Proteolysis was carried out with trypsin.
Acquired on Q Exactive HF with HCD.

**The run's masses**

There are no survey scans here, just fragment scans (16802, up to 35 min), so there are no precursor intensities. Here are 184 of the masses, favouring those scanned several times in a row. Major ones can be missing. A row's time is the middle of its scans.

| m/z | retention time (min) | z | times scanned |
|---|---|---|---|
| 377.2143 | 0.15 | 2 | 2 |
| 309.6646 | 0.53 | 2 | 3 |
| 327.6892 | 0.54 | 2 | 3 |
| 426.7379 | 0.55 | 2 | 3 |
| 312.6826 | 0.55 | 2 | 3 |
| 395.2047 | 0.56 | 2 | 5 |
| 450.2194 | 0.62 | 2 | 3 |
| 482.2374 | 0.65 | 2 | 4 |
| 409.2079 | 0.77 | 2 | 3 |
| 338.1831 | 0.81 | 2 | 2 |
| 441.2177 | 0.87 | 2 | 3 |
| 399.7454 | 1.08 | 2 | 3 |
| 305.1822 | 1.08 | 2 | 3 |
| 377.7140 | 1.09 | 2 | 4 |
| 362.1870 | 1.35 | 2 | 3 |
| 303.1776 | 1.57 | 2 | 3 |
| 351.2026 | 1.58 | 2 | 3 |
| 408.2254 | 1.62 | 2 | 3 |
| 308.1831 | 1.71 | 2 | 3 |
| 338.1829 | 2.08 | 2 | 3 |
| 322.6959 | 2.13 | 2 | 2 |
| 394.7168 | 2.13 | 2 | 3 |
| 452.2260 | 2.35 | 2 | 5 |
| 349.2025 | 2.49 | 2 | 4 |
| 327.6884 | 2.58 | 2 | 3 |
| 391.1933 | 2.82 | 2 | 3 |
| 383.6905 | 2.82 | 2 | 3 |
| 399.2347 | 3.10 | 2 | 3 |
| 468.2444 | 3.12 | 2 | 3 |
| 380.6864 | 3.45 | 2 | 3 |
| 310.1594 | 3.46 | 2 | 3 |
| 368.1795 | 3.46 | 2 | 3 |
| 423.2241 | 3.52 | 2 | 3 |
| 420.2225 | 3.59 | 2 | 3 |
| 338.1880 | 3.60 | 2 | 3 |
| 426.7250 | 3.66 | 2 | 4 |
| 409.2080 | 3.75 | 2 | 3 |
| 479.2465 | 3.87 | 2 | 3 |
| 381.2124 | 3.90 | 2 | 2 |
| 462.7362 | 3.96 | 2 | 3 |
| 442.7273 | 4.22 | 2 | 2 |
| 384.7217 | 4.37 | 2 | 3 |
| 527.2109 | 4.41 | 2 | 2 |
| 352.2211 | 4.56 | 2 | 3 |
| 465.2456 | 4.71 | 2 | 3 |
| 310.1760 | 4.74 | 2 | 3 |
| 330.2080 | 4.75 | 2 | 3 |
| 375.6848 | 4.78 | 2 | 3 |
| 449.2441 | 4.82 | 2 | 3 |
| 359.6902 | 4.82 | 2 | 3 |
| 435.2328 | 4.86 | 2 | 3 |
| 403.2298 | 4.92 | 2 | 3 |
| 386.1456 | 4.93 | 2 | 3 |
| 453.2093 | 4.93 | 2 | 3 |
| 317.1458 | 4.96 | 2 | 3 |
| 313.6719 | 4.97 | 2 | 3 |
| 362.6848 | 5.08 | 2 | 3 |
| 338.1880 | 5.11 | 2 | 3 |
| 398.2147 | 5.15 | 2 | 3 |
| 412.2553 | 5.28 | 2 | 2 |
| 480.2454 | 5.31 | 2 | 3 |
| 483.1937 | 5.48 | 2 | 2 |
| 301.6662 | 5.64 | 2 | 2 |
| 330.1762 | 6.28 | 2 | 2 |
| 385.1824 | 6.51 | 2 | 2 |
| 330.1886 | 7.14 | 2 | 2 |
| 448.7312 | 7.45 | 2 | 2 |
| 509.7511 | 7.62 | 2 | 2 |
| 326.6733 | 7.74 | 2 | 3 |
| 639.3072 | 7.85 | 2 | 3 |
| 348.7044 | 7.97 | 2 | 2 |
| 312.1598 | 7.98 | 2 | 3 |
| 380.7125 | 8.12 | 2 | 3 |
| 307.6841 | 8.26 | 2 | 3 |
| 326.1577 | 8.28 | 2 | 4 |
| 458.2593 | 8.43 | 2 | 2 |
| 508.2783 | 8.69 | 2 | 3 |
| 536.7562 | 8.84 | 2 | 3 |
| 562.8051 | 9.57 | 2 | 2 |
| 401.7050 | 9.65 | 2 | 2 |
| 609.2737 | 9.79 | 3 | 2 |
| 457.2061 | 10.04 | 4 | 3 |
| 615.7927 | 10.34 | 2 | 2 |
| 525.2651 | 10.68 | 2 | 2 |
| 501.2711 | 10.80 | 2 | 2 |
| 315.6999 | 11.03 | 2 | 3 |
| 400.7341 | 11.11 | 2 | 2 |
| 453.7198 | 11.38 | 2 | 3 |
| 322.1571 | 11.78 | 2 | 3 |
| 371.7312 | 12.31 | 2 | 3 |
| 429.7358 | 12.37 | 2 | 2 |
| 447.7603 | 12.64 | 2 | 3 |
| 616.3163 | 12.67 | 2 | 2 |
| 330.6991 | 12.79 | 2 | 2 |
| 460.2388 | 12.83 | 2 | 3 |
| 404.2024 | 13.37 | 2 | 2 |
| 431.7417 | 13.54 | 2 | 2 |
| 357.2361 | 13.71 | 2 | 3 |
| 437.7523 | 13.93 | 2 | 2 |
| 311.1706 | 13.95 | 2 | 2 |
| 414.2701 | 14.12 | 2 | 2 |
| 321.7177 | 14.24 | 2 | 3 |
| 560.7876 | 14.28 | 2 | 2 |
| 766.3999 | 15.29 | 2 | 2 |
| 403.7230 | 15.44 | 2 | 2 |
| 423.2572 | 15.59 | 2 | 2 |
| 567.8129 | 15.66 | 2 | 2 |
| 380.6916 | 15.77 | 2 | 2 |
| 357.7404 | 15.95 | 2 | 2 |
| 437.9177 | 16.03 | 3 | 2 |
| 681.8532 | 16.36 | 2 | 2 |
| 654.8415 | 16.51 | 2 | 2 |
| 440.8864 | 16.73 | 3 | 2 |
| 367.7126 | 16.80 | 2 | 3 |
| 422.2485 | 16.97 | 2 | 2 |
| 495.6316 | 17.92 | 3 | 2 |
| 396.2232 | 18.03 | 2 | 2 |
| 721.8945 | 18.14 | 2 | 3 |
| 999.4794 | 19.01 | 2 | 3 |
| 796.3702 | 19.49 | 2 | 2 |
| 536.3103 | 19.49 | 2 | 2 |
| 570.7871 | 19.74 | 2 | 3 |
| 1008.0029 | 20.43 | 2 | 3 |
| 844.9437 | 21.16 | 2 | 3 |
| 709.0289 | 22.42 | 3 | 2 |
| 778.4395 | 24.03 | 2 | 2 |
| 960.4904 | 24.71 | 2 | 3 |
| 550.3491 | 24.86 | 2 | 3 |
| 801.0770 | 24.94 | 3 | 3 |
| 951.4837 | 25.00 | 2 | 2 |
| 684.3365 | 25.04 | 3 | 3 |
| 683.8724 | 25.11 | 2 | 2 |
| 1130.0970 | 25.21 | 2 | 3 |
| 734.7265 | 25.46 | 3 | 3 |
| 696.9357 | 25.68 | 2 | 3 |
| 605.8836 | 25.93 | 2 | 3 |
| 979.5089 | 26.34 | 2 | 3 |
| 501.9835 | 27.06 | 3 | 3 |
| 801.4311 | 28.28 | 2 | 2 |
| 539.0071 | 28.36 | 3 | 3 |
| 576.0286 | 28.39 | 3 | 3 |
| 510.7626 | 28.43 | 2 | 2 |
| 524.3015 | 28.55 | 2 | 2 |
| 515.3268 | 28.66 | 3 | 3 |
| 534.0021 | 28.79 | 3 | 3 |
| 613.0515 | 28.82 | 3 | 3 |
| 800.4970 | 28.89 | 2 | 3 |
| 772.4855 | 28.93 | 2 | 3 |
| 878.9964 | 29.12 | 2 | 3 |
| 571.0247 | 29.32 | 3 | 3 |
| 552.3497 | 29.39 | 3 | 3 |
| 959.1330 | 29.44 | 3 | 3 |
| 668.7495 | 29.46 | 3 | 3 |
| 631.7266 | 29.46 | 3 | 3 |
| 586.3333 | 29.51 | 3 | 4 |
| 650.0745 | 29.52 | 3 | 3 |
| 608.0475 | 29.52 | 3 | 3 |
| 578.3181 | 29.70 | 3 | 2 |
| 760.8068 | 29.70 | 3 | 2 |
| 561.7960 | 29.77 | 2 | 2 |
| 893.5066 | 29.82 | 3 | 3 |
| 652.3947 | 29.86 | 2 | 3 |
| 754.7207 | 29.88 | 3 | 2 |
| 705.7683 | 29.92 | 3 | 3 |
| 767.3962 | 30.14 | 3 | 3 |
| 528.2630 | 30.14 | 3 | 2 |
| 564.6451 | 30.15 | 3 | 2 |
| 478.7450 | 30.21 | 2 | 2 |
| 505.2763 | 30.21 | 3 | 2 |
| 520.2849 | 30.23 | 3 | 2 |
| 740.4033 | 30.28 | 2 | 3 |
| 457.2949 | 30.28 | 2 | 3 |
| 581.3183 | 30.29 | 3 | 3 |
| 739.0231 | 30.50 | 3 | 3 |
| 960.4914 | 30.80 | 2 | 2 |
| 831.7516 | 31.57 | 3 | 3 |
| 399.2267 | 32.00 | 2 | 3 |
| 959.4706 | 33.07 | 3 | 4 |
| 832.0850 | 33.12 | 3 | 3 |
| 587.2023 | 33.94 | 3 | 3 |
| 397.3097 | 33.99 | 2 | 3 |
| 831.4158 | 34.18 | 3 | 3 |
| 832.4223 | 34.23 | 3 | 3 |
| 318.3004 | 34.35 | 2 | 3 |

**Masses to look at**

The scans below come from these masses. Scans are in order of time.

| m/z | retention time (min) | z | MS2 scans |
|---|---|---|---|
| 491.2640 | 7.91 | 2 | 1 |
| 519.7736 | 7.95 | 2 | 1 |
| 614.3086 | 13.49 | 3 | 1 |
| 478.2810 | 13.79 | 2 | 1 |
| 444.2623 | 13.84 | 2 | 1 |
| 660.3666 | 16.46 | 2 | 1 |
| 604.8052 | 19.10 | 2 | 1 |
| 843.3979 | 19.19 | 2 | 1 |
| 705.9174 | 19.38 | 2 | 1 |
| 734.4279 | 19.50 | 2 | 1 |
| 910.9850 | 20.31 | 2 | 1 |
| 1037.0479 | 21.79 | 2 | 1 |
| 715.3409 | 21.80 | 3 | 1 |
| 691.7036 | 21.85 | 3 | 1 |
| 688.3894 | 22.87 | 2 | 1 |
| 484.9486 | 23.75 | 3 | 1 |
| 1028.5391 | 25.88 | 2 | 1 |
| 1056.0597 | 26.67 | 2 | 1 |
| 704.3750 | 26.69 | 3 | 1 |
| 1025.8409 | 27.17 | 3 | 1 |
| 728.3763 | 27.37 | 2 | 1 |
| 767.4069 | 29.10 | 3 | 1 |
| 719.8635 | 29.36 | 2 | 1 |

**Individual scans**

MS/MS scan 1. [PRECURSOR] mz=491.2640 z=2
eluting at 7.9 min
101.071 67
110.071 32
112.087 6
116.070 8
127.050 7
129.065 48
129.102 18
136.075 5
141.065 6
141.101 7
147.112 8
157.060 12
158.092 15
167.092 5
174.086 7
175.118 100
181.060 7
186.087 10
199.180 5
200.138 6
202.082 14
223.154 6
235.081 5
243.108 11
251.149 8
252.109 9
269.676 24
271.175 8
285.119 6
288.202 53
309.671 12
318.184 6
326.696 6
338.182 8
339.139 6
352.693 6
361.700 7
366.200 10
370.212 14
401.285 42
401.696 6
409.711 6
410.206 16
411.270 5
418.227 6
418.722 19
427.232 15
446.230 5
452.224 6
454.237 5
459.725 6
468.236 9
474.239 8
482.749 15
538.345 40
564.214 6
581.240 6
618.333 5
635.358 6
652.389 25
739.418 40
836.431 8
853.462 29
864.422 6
Match: GANSNHIIR [99%]
Fragment annotation: a2+ 101.071, H immonium 110.071, R-NH3 immonium 112.087, b2+ 129.065, y1-NH3+ 158.092, int. NS-CO 174.086, y1+ 175.118, int. AN 186.087, int. NS 202.082, int. HI-CO 223.154, b3+ 243.108, int. HI 251.149, int. NH 252.109, y4++ 269.676, y2-NH3+ 271.175, y2+ 288.202, y5-NH3++ 318.184, y5++ 326.696, int. SNH 339.139, y6-NH3++ 361.700, y6++ 370.212, y3+ 401.285, y7-H2O++ 418.227, y7-NH3++ 418.722, y7++ 427.232, int. SNHI 452.224, y8-NH3++ 454.237, precursor-NH3++ 482.749, y4+ 538.345, b6-NH3+ 564.214, b6+ 581.240, y5-NH3+ 635.358, y5+ 652.389, y6+ 739.418, y7-NH3+ 836.431, y7+ 853.462

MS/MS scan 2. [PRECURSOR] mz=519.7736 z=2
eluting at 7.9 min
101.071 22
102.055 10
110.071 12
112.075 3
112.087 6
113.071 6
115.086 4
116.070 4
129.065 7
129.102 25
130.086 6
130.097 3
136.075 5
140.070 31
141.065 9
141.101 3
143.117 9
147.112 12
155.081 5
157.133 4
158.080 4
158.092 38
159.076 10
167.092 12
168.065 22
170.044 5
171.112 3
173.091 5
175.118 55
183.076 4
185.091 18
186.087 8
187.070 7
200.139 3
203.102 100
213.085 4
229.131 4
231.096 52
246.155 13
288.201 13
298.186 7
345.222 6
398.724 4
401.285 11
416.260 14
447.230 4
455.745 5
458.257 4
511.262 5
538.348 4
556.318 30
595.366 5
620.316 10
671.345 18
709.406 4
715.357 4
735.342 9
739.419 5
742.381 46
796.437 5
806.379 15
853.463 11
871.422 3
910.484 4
Relative to scan 1, the neutral mass is about 57.02 Da heavier. Recurring here: that scan's b2+, y1+, y2+ and y3+. Moved by the same mass, divided by the ion's charge: that scan's y4+ to 595.366, y4++ to 298.186, y5+ to 709.406, y6+ to 796.437, y6++ to 398.724.
Match: GANSNH(+57.02)IIR [90%]
Fragment annotation: a2+ 101.071, H immonium 110.071, R-NH3 immonium 112.087, b2+ 129.065, y1-NH3+ 158.092, y1+ 175.118, y2+ 288.201, y4++ 298.186, y6++ 398.724, y3+ 401.285, y7-NH3++ 447.230, y7++ 455.745, precursor-NH3++ 511.262, y4+ 595.366, y5+ 709.406, y6+ 796.437, y7+ 910.484

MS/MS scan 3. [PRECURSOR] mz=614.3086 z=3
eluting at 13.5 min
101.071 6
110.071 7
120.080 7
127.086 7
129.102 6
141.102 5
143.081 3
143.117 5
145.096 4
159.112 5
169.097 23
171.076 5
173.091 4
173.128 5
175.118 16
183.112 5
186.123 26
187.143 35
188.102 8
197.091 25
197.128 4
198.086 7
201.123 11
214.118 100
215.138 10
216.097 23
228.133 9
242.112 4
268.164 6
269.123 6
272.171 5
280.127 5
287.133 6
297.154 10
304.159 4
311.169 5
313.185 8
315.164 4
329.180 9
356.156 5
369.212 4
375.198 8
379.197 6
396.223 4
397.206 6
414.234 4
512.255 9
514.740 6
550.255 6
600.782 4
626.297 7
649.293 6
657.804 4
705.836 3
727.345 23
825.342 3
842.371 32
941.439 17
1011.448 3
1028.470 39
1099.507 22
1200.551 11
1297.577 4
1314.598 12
Match: VNVTINTASVDTNHAER [99%]
Fragment annotation: H immonium 110.071, int. TA-CO 145.096, int. TA 173.091, int. VT-CO 173.128, y1+ 175.118, int. VT-H2O 183.112, a2+ 186.123, int. TI-CO 187.143, y3++ 188.102, b2-NH3+ 197.091, int. TI-H2O 197.128, int. NT-H2O 198.086, int. VT 201.123, b2+ 214.118, int. TI 215.138, int. NT 216.097, int. IN 228.133, y2-NH3+ 287.133, int. NVT-H2O 297.154, y2+ 304.159, int. TIN-H2O 311.169, b3+ 313.185, int. NVT 315.164, int. TIN 329.180, y3+ 375.198, b4-H2O+ 396.223, b4-NH3+ 397.206, b4+ 414.234, y4+ 512.255, y9++ 514.740, y10++ 550.255, y11++ 600.782, y5+ 626.297, y12-NH3++ 649.293, y12++ 657.804, y13-NH3++ 705.836, y6+ 727.345, y7-NH3+ 825.342, y7+ 842.371, y8+ 941.439, y9-NH3+ 1011.448, y9+ 1028.470, y10+ 1099.507, y11+ 1200.551, y12-NH3+ 1297.577, y12+ 1314.598

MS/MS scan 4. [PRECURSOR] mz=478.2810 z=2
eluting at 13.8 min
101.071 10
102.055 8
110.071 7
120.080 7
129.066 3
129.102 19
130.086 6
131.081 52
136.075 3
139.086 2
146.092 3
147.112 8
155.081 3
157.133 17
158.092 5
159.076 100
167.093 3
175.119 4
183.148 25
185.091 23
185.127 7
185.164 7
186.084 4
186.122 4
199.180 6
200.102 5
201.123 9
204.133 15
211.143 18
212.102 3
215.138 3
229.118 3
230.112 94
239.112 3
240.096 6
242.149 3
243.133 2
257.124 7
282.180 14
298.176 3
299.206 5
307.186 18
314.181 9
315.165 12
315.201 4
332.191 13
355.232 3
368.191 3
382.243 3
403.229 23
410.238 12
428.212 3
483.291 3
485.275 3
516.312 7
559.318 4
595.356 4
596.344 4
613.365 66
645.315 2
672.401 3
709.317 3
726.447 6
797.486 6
Match: SAALPLAQGK [99%]
Fragment annotation: Q immonium 101.071, y1-H2O+ 129.102, y1-NH3+ 130.086, a2+ 131.081, y1+ 147.112, int. AL-CO 157.133, b2+ 159.076, int. LP-CO 183.148, int. AL 185.127, y2-H2O+ 186.122, int. AQ 200.102, y2+ 204.133, int. LP 211.143, b3-H2O+ 212.102, b3+ 230.112, int. AQG 257.124, int. ALP 282.180, y6++ 307.186, y3-H2O+ 314.181, y3-NH3+ 315.165, y3+ 332.191, y4+ 403.229, int. PLAQ 410.238, y5+ 516.312, y6+ 613.365, y7+ 726.447, y8+ 797.486

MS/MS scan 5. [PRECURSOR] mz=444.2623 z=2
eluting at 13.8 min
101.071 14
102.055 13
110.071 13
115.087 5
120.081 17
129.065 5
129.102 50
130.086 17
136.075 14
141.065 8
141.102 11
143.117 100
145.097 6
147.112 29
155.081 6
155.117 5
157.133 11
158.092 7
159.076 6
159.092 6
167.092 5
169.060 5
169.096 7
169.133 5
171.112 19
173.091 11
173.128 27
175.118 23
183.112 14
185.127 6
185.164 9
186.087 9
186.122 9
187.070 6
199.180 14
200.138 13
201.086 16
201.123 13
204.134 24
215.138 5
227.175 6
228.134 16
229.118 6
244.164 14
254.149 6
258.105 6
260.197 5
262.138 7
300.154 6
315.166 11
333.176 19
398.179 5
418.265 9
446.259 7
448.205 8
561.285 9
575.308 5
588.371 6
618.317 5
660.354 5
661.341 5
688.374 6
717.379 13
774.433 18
Match: LGEAVASLK [99%]
Fragment annotation: E immonium 102.055, y1-H2O+ 129.102, y1-NH3+ 130.086, a2+ 143.117, y1+ 147.112, b2+ 171.112, y4-NH3++ 201.123, int. GEA 258.105, y2+ 260.197, b3+ 300.154, y4+ 418.265, y6+ 588.371, y8+ 774.433

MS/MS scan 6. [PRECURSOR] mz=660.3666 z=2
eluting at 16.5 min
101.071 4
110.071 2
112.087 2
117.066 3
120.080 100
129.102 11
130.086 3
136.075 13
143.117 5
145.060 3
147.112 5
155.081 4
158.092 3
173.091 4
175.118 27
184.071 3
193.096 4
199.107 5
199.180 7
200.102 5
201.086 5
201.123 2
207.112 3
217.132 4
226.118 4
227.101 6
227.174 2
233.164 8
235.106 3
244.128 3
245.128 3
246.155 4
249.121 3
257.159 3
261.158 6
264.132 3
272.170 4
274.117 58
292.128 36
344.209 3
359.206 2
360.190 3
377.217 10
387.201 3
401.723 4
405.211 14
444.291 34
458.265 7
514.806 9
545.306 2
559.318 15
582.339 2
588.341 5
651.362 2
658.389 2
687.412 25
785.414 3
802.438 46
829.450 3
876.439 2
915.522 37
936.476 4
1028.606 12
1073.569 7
Match: GSFLIDKDGIVR [99%]
Fragment annotation: R-NH3 immonium 112.087, a2+ 117.066, F immonium 120.080, b2+ 145.060, y1-NH3+ 158.092, y1+ 175.118, int. LI-CO 199.180, int. SF-CO 207.112, int. LI 227.174, int. FL-CO 233.164, int. SF 235.106, int. DK 244.128, y2-NH3+ 257.159, int. FL 261.158, a3+ 264.132, b3-H2O+ 274.117, b3+ 292.128, y6++ 344.209, a4+ 377.217, b4-H2O+ 387.201, y7++ 401.723, b4+ 405.211, y4+ 444.291, y8++ 458.265, y9++ 514.806, y5+ 559.318, y10++ 588.341, precursor-H2O++ 651.362, y6+ 687.412, y7-NH3+ 785.414, y7+ 802.438, b8+ 876.439, y8+ 915.522, y9+ 1028.606

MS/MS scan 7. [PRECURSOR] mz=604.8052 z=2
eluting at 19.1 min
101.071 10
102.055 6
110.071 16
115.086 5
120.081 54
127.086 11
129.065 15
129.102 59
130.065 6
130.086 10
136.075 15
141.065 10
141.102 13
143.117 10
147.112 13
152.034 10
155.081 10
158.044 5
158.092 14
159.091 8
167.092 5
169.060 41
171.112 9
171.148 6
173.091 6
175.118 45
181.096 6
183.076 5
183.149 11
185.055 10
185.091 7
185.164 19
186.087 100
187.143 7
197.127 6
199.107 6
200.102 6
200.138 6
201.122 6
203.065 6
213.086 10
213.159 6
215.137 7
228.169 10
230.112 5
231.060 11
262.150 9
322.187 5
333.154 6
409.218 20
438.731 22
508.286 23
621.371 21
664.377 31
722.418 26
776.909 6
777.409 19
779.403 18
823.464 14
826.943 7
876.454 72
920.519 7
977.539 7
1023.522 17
Match: GQFPDTQLFR [99%]
Fragment annotation: Q immonium 101.071, F immonium 120.081, a2+ 158.092, b2-NH3+ 169.060, y1+ 175.118, int. PD-CO 185.091, b2+ 186.087, int. PD 213.086, int. TQ 230.112, y2+ 322.187, b3+ 333.154, y7++ 438.731, y5+ 664.377, y6+ 779.403, y7+ 876.454, y8+ 1023.522

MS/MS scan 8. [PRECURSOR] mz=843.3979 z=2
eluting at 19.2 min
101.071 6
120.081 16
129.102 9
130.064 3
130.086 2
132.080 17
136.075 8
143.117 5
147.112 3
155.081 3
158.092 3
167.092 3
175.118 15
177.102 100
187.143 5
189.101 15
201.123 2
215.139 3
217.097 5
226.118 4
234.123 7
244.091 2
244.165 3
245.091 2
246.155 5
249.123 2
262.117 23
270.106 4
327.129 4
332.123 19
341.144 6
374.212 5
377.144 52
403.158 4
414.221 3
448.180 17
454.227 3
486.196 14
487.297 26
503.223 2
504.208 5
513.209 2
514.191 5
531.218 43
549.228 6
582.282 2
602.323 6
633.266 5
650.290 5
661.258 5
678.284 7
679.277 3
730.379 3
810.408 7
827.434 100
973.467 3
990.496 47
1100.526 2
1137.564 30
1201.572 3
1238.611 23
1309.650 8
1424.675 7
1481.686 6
Match: (+57.02)-FGDATFYPQDLQAR [90%]
Fragment annotation: Q immonium 101.071, F immonium 120.081, Y immonium 136.075, y1-NH3+ 158.092, y1+ 175.118, a1+ 177.102, int. PQ 226.118, a2+ 234.123, int. QD 244.091, y2+ 246.155, int. TF 249.123, b2+ 262.117, int. PQD 341.144, y3+ 374.212, b3+ 377.144, y7++ 414.221, b4+ 448.180, int. PQDL 454.227, y4+ 487.297, int. YPQD 504.208, b5-H2O+ 531.218, b5+ 549.228, int. PQDLQ 582.282, y5+ 602.323, b6-H2O+ 678.284, y6+ 730.379, y7-NH3+ 810.408, y7+ 827.434, y8-NH3+ 973.467, y8+ 990.496, y9+ 1137.564, y10+ 1238.611, y11+ 1309.650, y12+ 1424.675, y13+ 1481.686

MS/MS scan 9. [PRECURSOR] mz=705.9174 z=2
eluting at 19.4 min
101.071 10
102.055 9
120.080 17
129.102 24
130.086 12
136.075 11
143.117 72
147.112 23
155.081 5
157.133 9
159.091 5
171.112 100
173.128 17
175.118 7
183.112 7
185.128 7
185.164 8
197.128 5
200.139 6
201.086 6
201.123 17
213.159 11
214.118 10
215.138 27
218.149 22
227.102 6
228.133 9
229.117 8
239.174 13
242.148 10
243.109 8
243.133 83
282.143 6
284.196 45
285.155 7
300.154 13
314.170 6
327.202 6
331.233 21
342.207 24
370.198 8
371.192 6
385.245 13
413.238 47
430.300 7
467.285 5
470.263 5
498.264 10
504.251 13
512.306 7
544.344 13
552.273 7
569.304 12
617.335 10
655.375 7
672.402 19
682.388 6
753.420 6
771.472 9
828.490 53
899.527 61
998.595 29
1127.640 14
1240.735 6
Match: AVLEVAGVQNVLAK [99%]
Fragment annotation: Q immonium 101.071, E immonium 102.055, y1-H2O+ 129.102, y1-NH3+ 130.086, a2+ 143.117, y1+ 147.112, int. LA-CO 157.133, b2+ 171.112, int. LA 185.128, int. VL-CO 185.164, y2-H2O+ 200.139, y2-NH3+ 201.123, int. VL 213.159, int. NV 214.118, int. LE-CO 215.138, y2+ 218.149, int. VQ 228.133, int. EV 229.117, int. QN 243.109, int. LE 243.133, int. EVA-H2O 282.143, b3+ 284.196, int. GVQ 285.155, int. EVA 300.154, int. NVL 327.202, y3+ 331.233, a4+ 385.245, b4+ 413.238, y4+ 430.300, b5+ 512.306, y5+ 544.344, y6-NH3+ 655.375, y6+ 672.402, y7+ 771.472, y8+ 828.490, y9+ 899.527, y10+ 998.595, y11+ 1127.640

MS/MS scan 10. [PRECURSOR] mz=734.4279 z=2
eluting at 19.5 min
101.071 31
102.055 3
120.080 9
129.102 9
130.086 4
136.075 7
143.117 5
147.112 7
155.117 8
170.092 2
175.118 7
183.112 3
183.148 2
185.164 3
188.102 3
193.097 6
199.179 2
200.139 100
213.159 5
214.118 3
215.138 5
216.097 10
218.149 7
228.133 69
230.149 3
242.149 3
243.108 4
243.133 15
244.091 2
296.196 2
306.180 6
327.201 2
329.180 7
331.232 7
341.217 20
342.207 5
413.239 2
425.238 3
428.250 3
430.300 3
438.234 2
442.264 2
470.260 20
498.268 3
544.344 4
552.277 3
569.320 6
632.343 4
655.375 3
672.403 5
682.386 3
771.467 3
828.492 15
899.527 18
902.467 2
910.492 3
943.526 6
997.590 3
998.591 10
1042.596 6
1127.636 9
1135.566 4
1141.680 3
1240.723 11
Relative to scan 9, this peptide measures about 57.02 Da heavier. Shared peaks include that scan's y4+, y5+, y6+, y7+, y8+, y9+, y10+ and y11+. Shifted by that mass: that scan's b2+ to 228.133, b3+ to 341.217, b4+ to 470.260, b5+ to 569.320.
Match: (+57.02)-AVLEVAGVQNVLAK [75%]; something else [25%]
Fragment annotation: a1+ 101.071, E immonium 102.055, y1-H2O+ 129.102, y1-NH3+ 130.086, y1+ 147.112, int. VL-CO 185.164, a2+ 200.139, int. VL 213.159, int. NV 214.118, int. LE-CO 215.138, y2+ 218.149, b2+ 228.133, int. QN 243.108, int. LE 243.133, int. NVL 327.201, y3+ 331.232, b3+ 341.217, int. LEVA 413.239, y4+ 430.300, a4+ 442.264, b4+ 470.260, y5+ 544.344, b5+ 569.320, y6-NH3+ 655.375, y6+ 672.403, y7+ 771.467, y8+ 828.492, y9+ 899.527, y10+ 998.591, y11+ 1127.636, y12+ 1240.723

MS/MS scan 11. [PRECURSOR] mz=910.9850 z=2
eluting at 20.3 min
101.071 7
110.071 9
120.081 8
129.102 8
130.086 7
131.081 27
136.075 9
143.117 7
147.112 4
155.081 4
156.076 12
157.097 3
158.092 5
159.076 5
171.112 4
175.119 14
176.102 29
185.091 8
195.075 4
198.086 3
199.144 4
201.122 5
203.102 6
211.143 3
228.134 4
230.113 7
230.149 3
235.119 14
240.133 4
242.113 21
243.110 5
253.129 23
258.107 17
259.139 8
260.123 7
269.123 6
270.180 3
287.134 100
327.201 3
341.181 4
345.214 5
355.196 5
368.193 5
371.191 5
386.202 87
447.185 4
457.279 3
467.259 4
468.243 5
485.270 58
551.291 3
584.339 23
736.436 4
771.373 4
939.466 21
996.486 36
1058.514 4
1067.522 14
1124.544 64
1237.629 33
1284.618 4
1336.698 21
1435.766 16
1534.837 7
Match: (+57.02)-TQVVVLGAGPAGYSAAFR [85%]; something else [15%]
Fragment annotation: Q immonium 101.071, F immonium 120.081, a1+ 131.081, Y immonium 136.075, int. LG-CO 143.117, int. GP 155.081, y1-NH3+ 158.092, b1+ 159.076, int. LG 171.112, y1+ 175.119, int. VV 199.144, int. QV 228.134, int. SAA 230.113, a2+ 259.139, b2-H2O+ 269.123, int. VLG 270.180, b2+ 287.134, int. QVV 327.201, b3-H2O+ 368.193, b3+ 386.202, a4+ 457.279, b4-H2O+ 467.259, b4-NH3+ 468.243, b4+ 485.270, y5+ 551.291, b5+ 584.339, b7-H2O+ 736.436, y7+ 771.373, y9+ 939.466, y10+ 996.486, y11+ 1067.522, y12+ 1124.544, y13+ 1237.629, y14+ 1336.698, y15+ 1435.766, y16+ 1534.837

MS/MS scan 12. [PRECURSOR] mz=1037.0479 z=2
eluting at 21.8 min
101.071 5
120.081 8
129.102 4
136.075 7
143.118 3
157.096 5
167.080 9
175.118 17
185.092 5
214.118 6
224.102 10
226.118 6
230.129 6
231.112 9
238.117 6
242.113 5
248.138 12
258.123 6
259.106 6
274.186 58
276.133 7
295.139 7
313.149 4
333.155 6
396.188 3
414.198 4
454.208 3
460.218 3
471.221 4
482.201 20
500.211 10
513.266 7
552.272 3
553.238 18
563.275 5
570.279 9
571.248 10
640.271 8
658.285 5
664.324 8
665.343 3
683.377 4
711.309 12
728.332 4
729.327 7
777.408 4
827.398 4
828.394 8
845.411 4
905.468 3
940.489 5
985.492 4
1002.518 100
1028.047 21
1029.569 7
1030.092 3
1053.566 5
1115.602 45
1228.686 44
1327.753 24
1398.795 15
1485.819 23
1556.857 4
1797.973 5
Match: QFGPSASAVILPQLTSSDVR [99%]
Fragment annotation: a1+ 101.071, F immonium 120.081, int. PS-CO 157.096, int. PS-H2O 167.080, y1+ 175.118, int. PS 185.092, int. GPS-H2O 224.102, int. PQ 226.118, int. GPS 242.113, a2+ 248.138, b2-H2O+ 258.123, b2-NH3+ 259.106, y2+ 274.186, b2+ 276.133, int. GPSA 313.149, b3+ 333.155, int. PSASA 414.198, b5-NH3+ 500.211, int. PSASAV 513.266, y5+ 563.275, b6-NH3+ 571.248, b7-NH3+ 658.285, y6+ 664.324, b8-H2O+ 728.332, y7+ 777.408, b9-H2O+ 827.398, b9+ 845.411, y8+ 905.468, b10-H2O+ 940.489, y9-NH3+ 985.492, y9+ 1002.518, precursor-H2O++ 1028.047, b11-H2O+ 1053.566, y10+ 1115.602, y11+ 1228.686, y12+ 1327.753, y13+ 1398.795, y14+ 1485.819, y15+ 1556.857, y18+ 1797.973

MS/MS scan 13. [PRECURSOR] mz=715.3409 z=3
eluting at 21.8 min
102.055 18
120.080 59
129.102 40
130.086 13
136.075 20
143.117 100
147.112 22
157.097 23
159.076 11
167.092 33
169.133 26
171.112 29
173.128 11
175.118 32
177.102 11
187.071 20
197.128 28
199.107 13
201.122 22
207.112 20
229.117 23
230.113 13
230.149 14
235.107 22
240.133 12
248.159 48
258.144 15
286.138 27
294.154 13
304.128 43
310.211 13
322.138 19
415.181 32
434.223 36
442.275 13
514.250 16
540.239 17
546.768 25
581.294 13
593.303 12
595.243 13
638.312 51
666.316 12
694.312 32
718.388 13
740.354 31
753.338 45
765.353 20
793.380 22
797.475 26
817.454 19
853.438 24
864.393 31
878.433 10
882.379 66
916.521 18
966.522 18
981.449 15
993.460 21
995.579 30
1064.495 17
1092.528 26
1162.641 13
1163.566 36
Match: VGDEVH(+57.02)VALDAVEDGFGETK [50%]; (+57.02)-VGDEVHVALDAVEDGFGETK [15%]; VGDE(+57.02)VHVALDAVEDGFGETK [5%]; something else [30%]
The site of the modification is ambiguous.
Fragment annotation (best match): E immonium 102.055, F immonium 120.080, a2+ 129.102, y1-NH3+ 130.086, y1+ 147.112, b2+ 157.097, y2-H2O+ 230.149, y2+ 248.159, int. DAV 286.138, int. DAVE 415.181, y4+ 434.223, b10++ 546.768, y5+ 581.294, y6+ 638.312, a6+ 666.316, b6+ 694.312, y7+ 753.338, b7+ 793.380, y8+ 882.379, y9+ 981.449, b10+ 1092.528, b11+ 1163.566

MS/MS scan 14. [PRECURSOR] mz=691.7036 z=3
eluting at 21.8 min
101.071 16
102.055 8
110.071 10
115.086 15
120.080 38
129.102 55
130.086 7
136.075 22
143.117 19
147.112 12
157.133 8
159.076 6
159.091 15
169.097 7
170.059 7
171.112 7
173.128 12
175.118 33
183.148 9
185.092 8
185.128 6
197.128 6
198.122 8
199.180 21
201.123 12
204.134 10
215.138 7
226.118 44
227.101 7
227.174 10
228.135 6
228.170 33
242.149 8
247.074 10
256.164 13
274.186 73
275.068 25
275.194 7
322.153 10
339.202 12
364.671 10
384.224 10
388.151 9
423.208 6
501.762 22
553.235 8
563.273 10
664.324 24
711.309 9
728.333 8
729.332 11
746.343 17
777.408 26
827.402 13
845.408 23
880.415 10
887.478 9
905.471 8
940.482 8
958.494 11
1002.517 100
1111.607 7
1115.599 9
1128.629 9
Same neutral mass as scan 12, in a different charge state and at about the same time. Recurring here: scan 12's y1+, y2+, y5+, y6+, y7+, y8+, y9+ and y10+.
Match: QFGPSASAVILPQLTSSDVR [99%]
Fragment annotation: a1+ 101.071, F immonium 120.080, int. AV-CO 143.117, int. SA 159.076, int. AV 171.112, y1+ 175.118, int. PS 185.092, int. LT-H2O 197.128, int. PQ-CO 198.122, int. IL-CO 199.180, int. LT 215.138, int. PQ 226.118, int. IL 227.174, int. QL 242.149, y2+ 274.186, int. LPQ 339.202, y9++ 501.762, y5+ 563.273, y6+ 664.324, b8-H2O+ 728.333, b8+ 746.343, y7+ 777.408, b9-H2O+ 827.402, b9+ 845.408, y8+ 905.471, b10-H2O+ 940.482, b10+ 958.494, y9+ 1002.517, y10+ 1115.599

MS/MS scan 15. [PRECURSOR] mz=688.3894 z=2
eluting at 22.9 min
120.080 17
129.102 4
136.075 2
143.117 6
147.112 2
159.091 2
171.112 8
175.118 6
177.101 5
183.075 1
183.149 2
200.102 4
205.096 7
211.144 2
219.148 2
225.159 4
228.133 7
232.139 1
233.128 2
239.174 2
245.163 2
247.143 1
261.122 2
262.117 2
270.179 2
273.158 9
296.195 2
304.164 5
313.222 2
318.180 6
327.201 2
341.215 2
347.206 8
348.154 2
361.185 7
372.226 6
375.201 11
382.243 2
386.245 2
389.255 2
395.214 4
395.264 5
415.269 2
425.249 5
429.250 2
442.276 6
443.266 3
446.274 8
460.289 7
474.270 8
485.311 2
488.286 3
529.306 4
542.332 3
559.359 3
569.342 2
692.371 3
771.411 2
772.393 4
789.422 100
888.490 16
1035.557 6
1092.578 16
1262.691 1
Match: LGIGFVPYSPLGR [99%]
Fragment annotation: F immonium 120.080, Y immonium 136.075, a2+ 143.117, b2+ 171.112, y1+ 175.118, int. GF-CO 177.101, int. PL-CO 183.149, int. GF 205.096, int. PL 211.144, int. FV-CO 219.148, int. GIG 228.133, y2+ 232.139, int. PY-CO 233.128, int. FV 247.143, int. PY 261.122, int. GFV 304.164, a4+ 313.222, int. IGF 318.180, b4+ 341.215, int. PYS 348.154, int. GIGF 375.201, y7++ 395.214, y4-NH3+ 425.249, y4+ 442.276, a5+ 460.289, b5+ 488.286, y5+ 529.306, b6-H2O+ 569.342, y6+ 692.371, y7-H2O+ 771.411, y7-NH3+ 772.393, y7+ 789.422, y8+ 888.490, y9+ 1035.557, y10+ 1092.578, y12+ 1262.691

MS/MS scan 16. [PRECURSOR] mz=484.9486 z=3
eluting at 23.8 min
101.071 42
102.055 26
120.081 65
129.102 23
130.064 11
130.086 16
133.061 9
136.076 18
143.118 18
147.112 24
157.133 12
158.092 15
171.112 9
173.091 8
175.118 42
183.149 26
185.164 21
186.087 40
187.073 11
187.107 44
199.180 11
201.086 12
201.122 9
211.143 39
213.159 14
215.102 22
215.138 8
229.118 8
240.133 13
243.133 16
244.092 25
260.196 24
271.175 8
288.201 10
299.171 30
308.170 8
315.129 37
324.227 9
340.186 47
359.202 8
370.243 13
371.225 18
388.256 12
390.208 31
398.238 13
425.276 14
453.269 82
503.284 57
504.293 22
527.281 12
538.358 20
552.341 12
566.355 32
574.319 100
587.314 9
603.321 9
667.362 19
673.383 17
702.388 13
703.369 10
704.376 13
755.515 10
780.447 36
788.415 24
Match: IPLELVDVADQLK [99%]
Fragment annotation: Q immonium 101.071, E immonium 102.055, y1-H2O+ 129.102, y1-NH3+ 130.086, y1+ 147.112, a2+ 183.149, b2+ 211.143, y2+ 260.196, int. ADQ 315.129, b3+ 324.227, int. PLE 340.186, y3-H2O+ 370.243, y3-NH3+ 371.225, y3+ 388.256, a4+ 425.276, b4+ 453.269, y4+ 503.284, a5+ 538.358, int. PLELV 552.341, b5+ 566.355, y5+ 574.319, int. PLELVD 667.362, y6+ 673.383, b7+ 780.447, y7+ 788.415

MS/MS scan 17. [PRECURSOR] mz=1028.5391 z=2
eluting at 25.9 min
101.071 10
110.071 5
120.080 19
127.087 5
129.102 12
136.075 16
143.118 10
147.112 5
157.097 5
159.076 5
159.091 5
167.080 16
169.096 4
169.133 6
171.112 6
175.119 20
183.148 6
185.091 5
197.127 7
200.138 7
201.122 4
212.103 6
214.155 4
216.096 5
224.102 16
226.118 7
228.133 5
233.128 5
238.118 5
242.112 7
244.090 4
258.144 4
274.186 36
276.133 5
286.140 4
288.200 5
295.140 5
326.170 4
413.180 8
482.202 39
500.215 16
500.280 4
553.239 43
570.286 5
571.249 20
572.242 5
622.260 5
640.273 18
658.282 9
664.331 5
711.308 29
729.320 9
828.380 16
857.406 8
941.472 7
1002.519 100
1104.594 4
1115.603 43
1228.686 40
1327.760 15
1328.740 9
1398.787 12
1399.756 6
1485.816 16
Compared with scan 12, this peptide measures about 17.02 Da lighter. The peaks in common include scan 12's y2+, y6+, y9+, y10+, y11+, y12+, y13+ and y14+. Shifted by that mass: scan 12's b9+ to 828.380.
Match: (-17.03)-QFGPSASAVILPQLTSSDVR [99%]
Fragment annotation: Q immonium 101.071, F immonium 120.080, int. AV-CO 143.118, int. PS-CO 157.097, int. SA 159.076, int. PS-H2O 167.080, int. AV 171.112, y1+ 175.119, int. PS 185.091, int. GPS-H2O 224.102, int. PQ 226.118, int. GPS 242.112, int. SAV 258.144, y2+ 274.186, b4+ 413.180, b5-H2O+ 482.202, b5+ 500.215, b6-H2O+ 553.239, b6+ 571.249, b7-H2O+ 640.273, b7+ 658.282, y6+ 664.331, b8-H2O+ 711.308, b8+ 729.320, b9+ 828.380, b10+ 941.472, y9+ 1002.519, y10+ 1115.603, y11+ 1228.686, y12+ 1327.760, y13+ 1398.787, y14+ 1485.816

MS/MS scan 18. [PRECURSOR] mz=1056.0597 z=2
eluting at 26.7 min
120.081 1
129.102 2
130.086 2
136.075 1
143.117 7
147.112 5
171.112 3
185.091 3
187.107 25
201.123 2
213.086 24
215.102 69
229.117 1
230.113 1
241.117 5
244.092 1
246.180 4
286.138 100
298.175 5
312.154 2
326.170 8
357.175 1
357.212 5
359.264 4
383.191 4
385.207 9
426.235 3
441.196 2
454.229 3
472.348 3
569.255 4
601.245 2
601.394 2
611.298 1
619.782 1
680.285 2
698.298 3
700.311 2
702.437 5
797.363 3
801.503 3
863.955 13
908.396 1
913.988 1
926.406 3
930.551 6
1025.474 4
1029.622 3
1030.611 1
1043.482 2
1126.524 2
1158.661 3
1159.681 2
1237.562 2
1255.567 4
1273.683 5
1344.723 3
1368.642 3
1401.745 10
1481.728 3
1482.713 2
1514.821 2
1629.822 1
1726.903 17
Match: DVAVPDIGADEVEVTEILVK [99%]
Fragment annotation: y1-H2O+ 129.102, y1-NH3+ 130.086, int. VA-CO 143.117, y1+ 147.112, int. VA 171.112, int. PD-CO 185.091, a2+ 187.107, int. VT 201.123, int. PD 213.086, b2+ 215.102, int. DI 229.117, int. GAD 244.092, y2+ 246.180, b3+ 286.138, int. VPD 312.154, int. PDI 326.170, int. DIGA 357.175, a4+ 357.212, y3+ 359.264, int. AVPD 383.191, b4+ 385.207, int. PDIGA 454.229, y4+ 472.348, int. PDIGAD 569.255, y5+ 601.394, y6+ 702.437, y7+ 801.503, y16++ 863.955, y8+ 930.551, y9+ 1029.622, y10+ 1158.661, y11+ 1273.683, y12+ 1344.723, y13+ 1401.745, y14+ 1514.821, y16+ 1726.903

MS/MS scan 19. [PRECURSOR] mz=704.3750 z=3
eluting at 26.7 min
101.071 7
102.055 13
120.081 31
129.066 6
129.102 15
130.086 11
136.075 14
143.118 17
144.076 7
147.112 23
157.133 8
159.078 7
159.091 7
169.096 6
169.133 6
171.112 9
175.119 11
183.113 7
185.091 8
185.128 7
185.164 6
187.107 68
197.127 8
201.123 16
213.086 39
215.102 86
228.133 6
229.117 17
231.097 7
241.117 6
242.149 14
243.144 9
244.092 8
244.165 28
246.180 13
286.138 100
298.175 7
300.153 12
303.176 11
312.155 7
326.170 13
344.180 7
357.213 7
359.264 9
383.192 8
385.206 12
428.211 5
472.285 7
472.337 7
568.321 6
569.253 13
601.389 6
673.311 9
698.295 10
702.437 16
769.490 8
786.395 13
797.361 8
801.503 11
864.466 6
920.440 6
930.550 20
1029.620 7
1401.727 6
The same neutral mass as scan 18, at another charge and at about the same time. Shared peaks include that scan's y1+, y2+, y3+, y5+, y6+, y7+, y8+ and y9+.
Match: DVAVPDIGADEVEVTEILVK [99%]
Fragment annotation: int. GA-CO 101.071, E immonium 102.055, int. GA 129.066, y1-H2O+ 129.102, y1-NH3+ 130.086, int. VA-CO 143.118, y1+ 147.112, int. VP-CO 169.133, int. VA 171.112, int. VT-H2O 183.113, int. PD-CO 185.091, a2+ 187.107, int. VP 197.127, int. VT 201.123, int. PD 213.086, b2+ 215.102, int. DI 229.117, int. TE 231.097, int. IGA 242.149, int. GAD 244.092, y2+ 246.180, b3+ 286.138, int. VPD 312.155, int. PDI 326.170, int. TEI 344.180, a4+ 357.213, y3+ 359.264, int. AVPD 383.192, b4+ 385.206, int. PDIGAD 569.253, y5+ 601.389, y6+ 702.437, y7+ 801.503, y8+ 930.550, y9+ 1029.620

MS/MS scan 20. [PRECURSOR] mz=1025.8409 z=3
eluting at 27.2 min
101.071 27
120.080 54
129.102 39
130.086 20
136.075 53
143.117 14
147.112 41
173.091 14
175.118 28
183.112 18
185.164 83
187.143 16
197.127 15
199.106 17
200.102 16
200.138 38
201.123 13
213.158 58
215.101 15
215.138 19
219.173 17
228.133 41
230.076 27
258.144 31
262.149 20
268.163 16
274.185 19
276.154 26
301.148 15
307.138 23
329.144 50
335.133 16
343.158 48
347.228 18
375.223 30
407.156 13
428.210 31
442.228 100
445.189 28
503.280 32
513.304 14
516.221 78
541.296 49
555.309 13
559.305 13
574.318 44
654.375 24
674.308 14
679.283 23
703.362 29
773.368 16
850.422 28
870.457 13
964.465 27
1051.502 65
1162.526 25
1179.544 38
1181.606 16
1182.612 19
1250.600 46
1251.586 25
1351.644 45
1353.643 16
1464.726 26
Match: VINDVLSYSGFDSTLLTAQSNFEAQVEK [99%]
Fragment annotation: Q immonium 101.071, F immonium 120.080, y1-H2O+ 129.102, y1-NH3+ 130.086, Y immonium 136.075, y1+ 147.112, int. TA 173.091, int. LS-H2O 183.112, a2+ 185.164, int. TL-CO 187.143, int. TL-H2O 197.127, int. AQ 200.102, int. IN-CO 200.138, int. LS 201.123, b2+ 213.158, int. DV 215.101, int. TL 215.138, int. IN 228.133, int. ND 230.076, y2-H2O+ 258.144, y2+ 276.154, int. TAQ 301.148, int. NDV 329.144, int. IND 343.158, y3+ 375.223, int. SGFD 407.156, int. EAQV 428.210, b4+ 442.228, y4+ 503.280, a5+ 513.304, b5+ 541.296, y5+ 574.318, b6+ 654.375, y6+ 703.362, y7+ 850.422, y8+ 964.465, y9+ 1051.502, y10-NH3+ 1162.526, y10+ 1179.544, y11+ 1250.600, y12+ 1351.644, y13+ 1464.726

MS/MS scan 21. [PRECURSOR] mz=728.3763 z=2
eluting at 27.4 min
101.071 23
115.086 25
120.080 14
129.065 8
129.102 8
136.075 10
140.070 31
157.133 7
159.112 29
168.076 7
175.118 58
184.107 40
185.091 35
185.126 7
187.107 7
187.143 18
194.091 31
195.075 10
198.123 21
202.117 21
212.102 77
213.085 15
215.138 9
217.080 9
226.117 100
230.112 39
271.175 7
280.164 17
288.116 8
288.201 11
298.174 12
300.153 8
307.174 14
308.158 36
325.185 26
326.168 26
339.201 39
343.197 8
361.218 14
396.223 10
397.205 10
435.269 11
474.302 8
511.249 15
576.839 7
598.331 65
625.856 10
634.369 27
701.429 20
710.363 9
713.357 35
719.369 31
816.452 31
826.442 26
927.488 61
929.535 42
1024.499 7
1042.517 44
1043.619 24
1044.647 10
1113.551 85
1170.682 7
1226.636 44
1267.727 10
Match: QTIADTLDYFLR [99%]
Fragment annotation: a1+ 101.071, F immonium 120.080, Y immonium 136.075, int. IA-CO 157.133, y1+ 175.118, int. IA 185.126, int. TI-CO 187.143, a2+ 202.117, b2-H2O+ 212.102, b2-NH3+ 213.085, int. TI 215.138, int. DT 217.080, b2+ 230.112, y2-NH3+ 271.175, int. ADT 288.116, y2+ 288.201, int. IAD 300.153, b3-H2O+ 325.185, b3-NH3+ 326.168, b3+ 343.197, b4-H2O+ 396.223, b4-NH3+ 397.205, y3+ 435.269, b5-H2O+ 511.249, y4+ 598.331, y5+ 713.357, precursor-H2O++ 719.369, y6+ 826.442, y7+ 927.488, y8-H2O+ 1024.499, y8+ 1042.517, y9+ 1113.551, y10+ 1226.636

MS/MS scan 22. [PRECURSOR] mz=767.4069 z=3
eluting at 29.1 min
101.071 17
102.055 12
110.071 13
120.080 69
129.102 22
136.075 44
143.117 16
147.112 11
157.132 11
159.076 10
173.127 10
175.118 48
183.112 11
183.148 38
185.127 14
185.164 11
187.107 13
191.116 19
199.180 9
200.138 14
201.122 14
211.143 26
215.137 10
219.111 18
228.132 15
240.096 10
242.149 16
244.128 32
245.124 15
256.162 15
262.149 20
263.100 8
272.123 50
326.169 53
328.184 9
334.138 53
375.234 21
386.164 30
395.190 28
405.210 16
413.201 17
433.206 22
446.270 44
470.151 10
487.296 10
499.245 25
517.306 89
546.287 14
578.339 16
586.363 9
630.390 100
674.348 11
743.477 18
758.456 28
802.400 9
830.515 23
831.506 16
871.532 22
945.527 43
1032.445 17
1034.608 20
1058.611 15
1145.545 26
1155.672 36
Match: AFDVLQQDDLPLDSLLAAISR [99%]
Fragment annotation: Q immonium 101.071, F immonium 120.080, int. LA-CO 157.132, int. SL-CO 173.127, y1+ 175.118, int. SL-H2O 183.112, int. LP-CO 183.148, int. LA 185.127, a2+ 191.116, int. SL 201.122, int. LP 211.143, b2+ 219.111, int. LQ 242.149, y2-NH3+ 245.124, y2+ 262.149, int. FD 263.100, int. DLP 326.169, int. DVL 328.184, b3+ 334.138, y3+ 375.234, a4+ 405.210, int. PLDS 413.201, b4+ 433.206, y4+ 446.270, y5+ 517.306, b5+ 546.287, y11++ 578.339, y6+ 630.390, b6+ 674.348, y7+ 743.477, b7+ 802.400, y8+ 830.515, y9+ 945.527, b9+ 1032.445, y10+ 1058.611, b10+ 1145.545, y11+ 1155.672

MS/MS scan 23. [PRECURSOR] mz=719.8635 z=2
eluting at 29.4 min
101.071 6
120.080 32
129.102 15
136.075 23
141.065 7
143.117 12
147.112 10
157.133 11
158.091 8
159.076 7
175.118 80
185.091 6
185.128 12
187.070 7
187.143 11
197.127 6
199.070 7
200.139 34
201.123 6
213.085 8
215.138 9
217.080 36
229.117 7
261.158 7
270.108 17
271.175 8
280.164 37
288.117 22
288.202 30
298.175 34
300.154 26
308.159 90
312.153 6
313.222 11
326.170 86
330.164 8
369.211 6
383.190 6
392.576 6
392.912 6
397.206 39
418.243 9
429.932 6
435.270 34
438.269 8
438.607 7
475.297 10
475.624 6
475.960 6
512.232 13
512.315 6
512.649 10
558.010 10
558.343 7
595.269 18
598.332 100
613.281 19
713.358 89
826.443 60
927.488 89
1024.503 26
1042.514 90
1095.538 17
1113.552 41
Relative to scan 21, the neutral mass is about 17.03 Da lighter. Recurring here: that scan's y2+, y3+, y4+, y5+, y6+, y7+, y8+ and y9+. Moved by the same mass: scan 21's b2+ to 213.085, b3+ to 326.170.
Match: (-17.03)-QTIADTLDYFLR [99%]
Fragment annotation: Q immonium 101.071, F immonium 120.080, Y immonium 136.075, int. IA-CO 157.133, y1-NH3+ 158.091, int. AD-CO 159.076, y1+ 175.118, a2+ 185.091, int. IA 185.128, int. AD 187.070, int. TI-CO 187.143, int. TI-H2O 197.127, int. DT-H2O 199.070, int. LD-CO 201.123, b2+ 213.085, int. TI 215.138, int. DT 217.080, int. LD 229.117, int. FL 261.158, int. ADT-H2O 270.108, y2-NH3+ 271.175, int. ADT 288.117, y2+ 288.202, a3+ 298.175, int. IAD 300.154, b3-H2O+ 308.159, int. DTL-H2O 312.153, b3+ 326.170, int. DTL 330.164, a4+ 369.211, b4+ 397.206, y3-NH3+ 418.243, y3+ 435.270, b5+ 512.232, b6-H2O+ 595.269, y4+ 598.332, b6+ 613.281, y5+ 713.358, y6+ 826.443, y7+ 927.488, y8-H2O+ 1024.503, y8+ 1042.514, y9-H2O+ 1095.538, y9+ 1113.552

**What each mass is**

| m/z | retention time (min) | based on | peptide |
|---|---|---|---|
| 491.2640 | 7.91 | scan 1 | GANSNHIIR |
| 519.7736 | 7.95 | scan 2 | GANSNH(+57.02)IIR |
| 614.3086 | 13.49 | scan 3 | VNVTINTASVDTNHAER |
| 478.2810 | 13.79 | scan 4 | SAALPLAQGK |
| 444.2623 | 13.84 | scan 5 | LGEAVASLK |
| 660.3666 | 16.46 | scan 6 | GSFLIDKDGIVR |
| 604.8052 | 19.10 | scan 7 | GQFPDTQLFR |
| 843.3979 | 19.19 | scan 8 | (+57.02)-FGDATFYPQDLQAR |
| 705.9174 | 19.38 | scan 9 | AVLEVAGVQNVLAK |
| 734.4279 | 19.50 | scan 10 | (+57.02)-AVLEVAGVQNVLAK (uncertain) |
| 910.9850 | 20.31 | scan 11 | (+57.02)-TQVVVLGAGPAGYSAAFR |
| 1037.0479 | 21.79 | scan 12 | QFGPSASAVILPQLTSSDVR |
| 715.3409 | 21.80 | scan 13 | VGDEVH(+57.02)VALDAVEDGFGETK (only a guess) |
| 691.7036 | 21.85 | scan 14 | QFGPSASAVILPQLTSSDVR |
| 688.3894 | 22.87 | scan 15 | LGIGFVPYSPLGR |
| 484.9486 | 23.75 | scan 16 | IPLELVDVADQLK |
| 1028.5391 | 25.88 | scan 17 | (-17.03)-QFGPSASAVILPQLTSSDVR |
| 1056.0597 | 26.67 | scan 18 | DVAVPDIGADEVEVTEILVK |
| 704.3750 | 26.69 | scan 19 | DVAVPDIGADEVEVTEILVK |
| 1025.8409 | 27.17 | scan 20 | VINDVLSYSGFDSTLLTAQSNFEAQVEK |
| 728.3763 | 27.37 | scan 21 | QTIADTLDYFLR |
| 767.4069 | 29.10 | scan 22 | AFDVLQQDDLPLDSLLAAISR |
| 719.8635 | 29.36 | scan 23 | (-17.03)-QTIADTLDYFLR |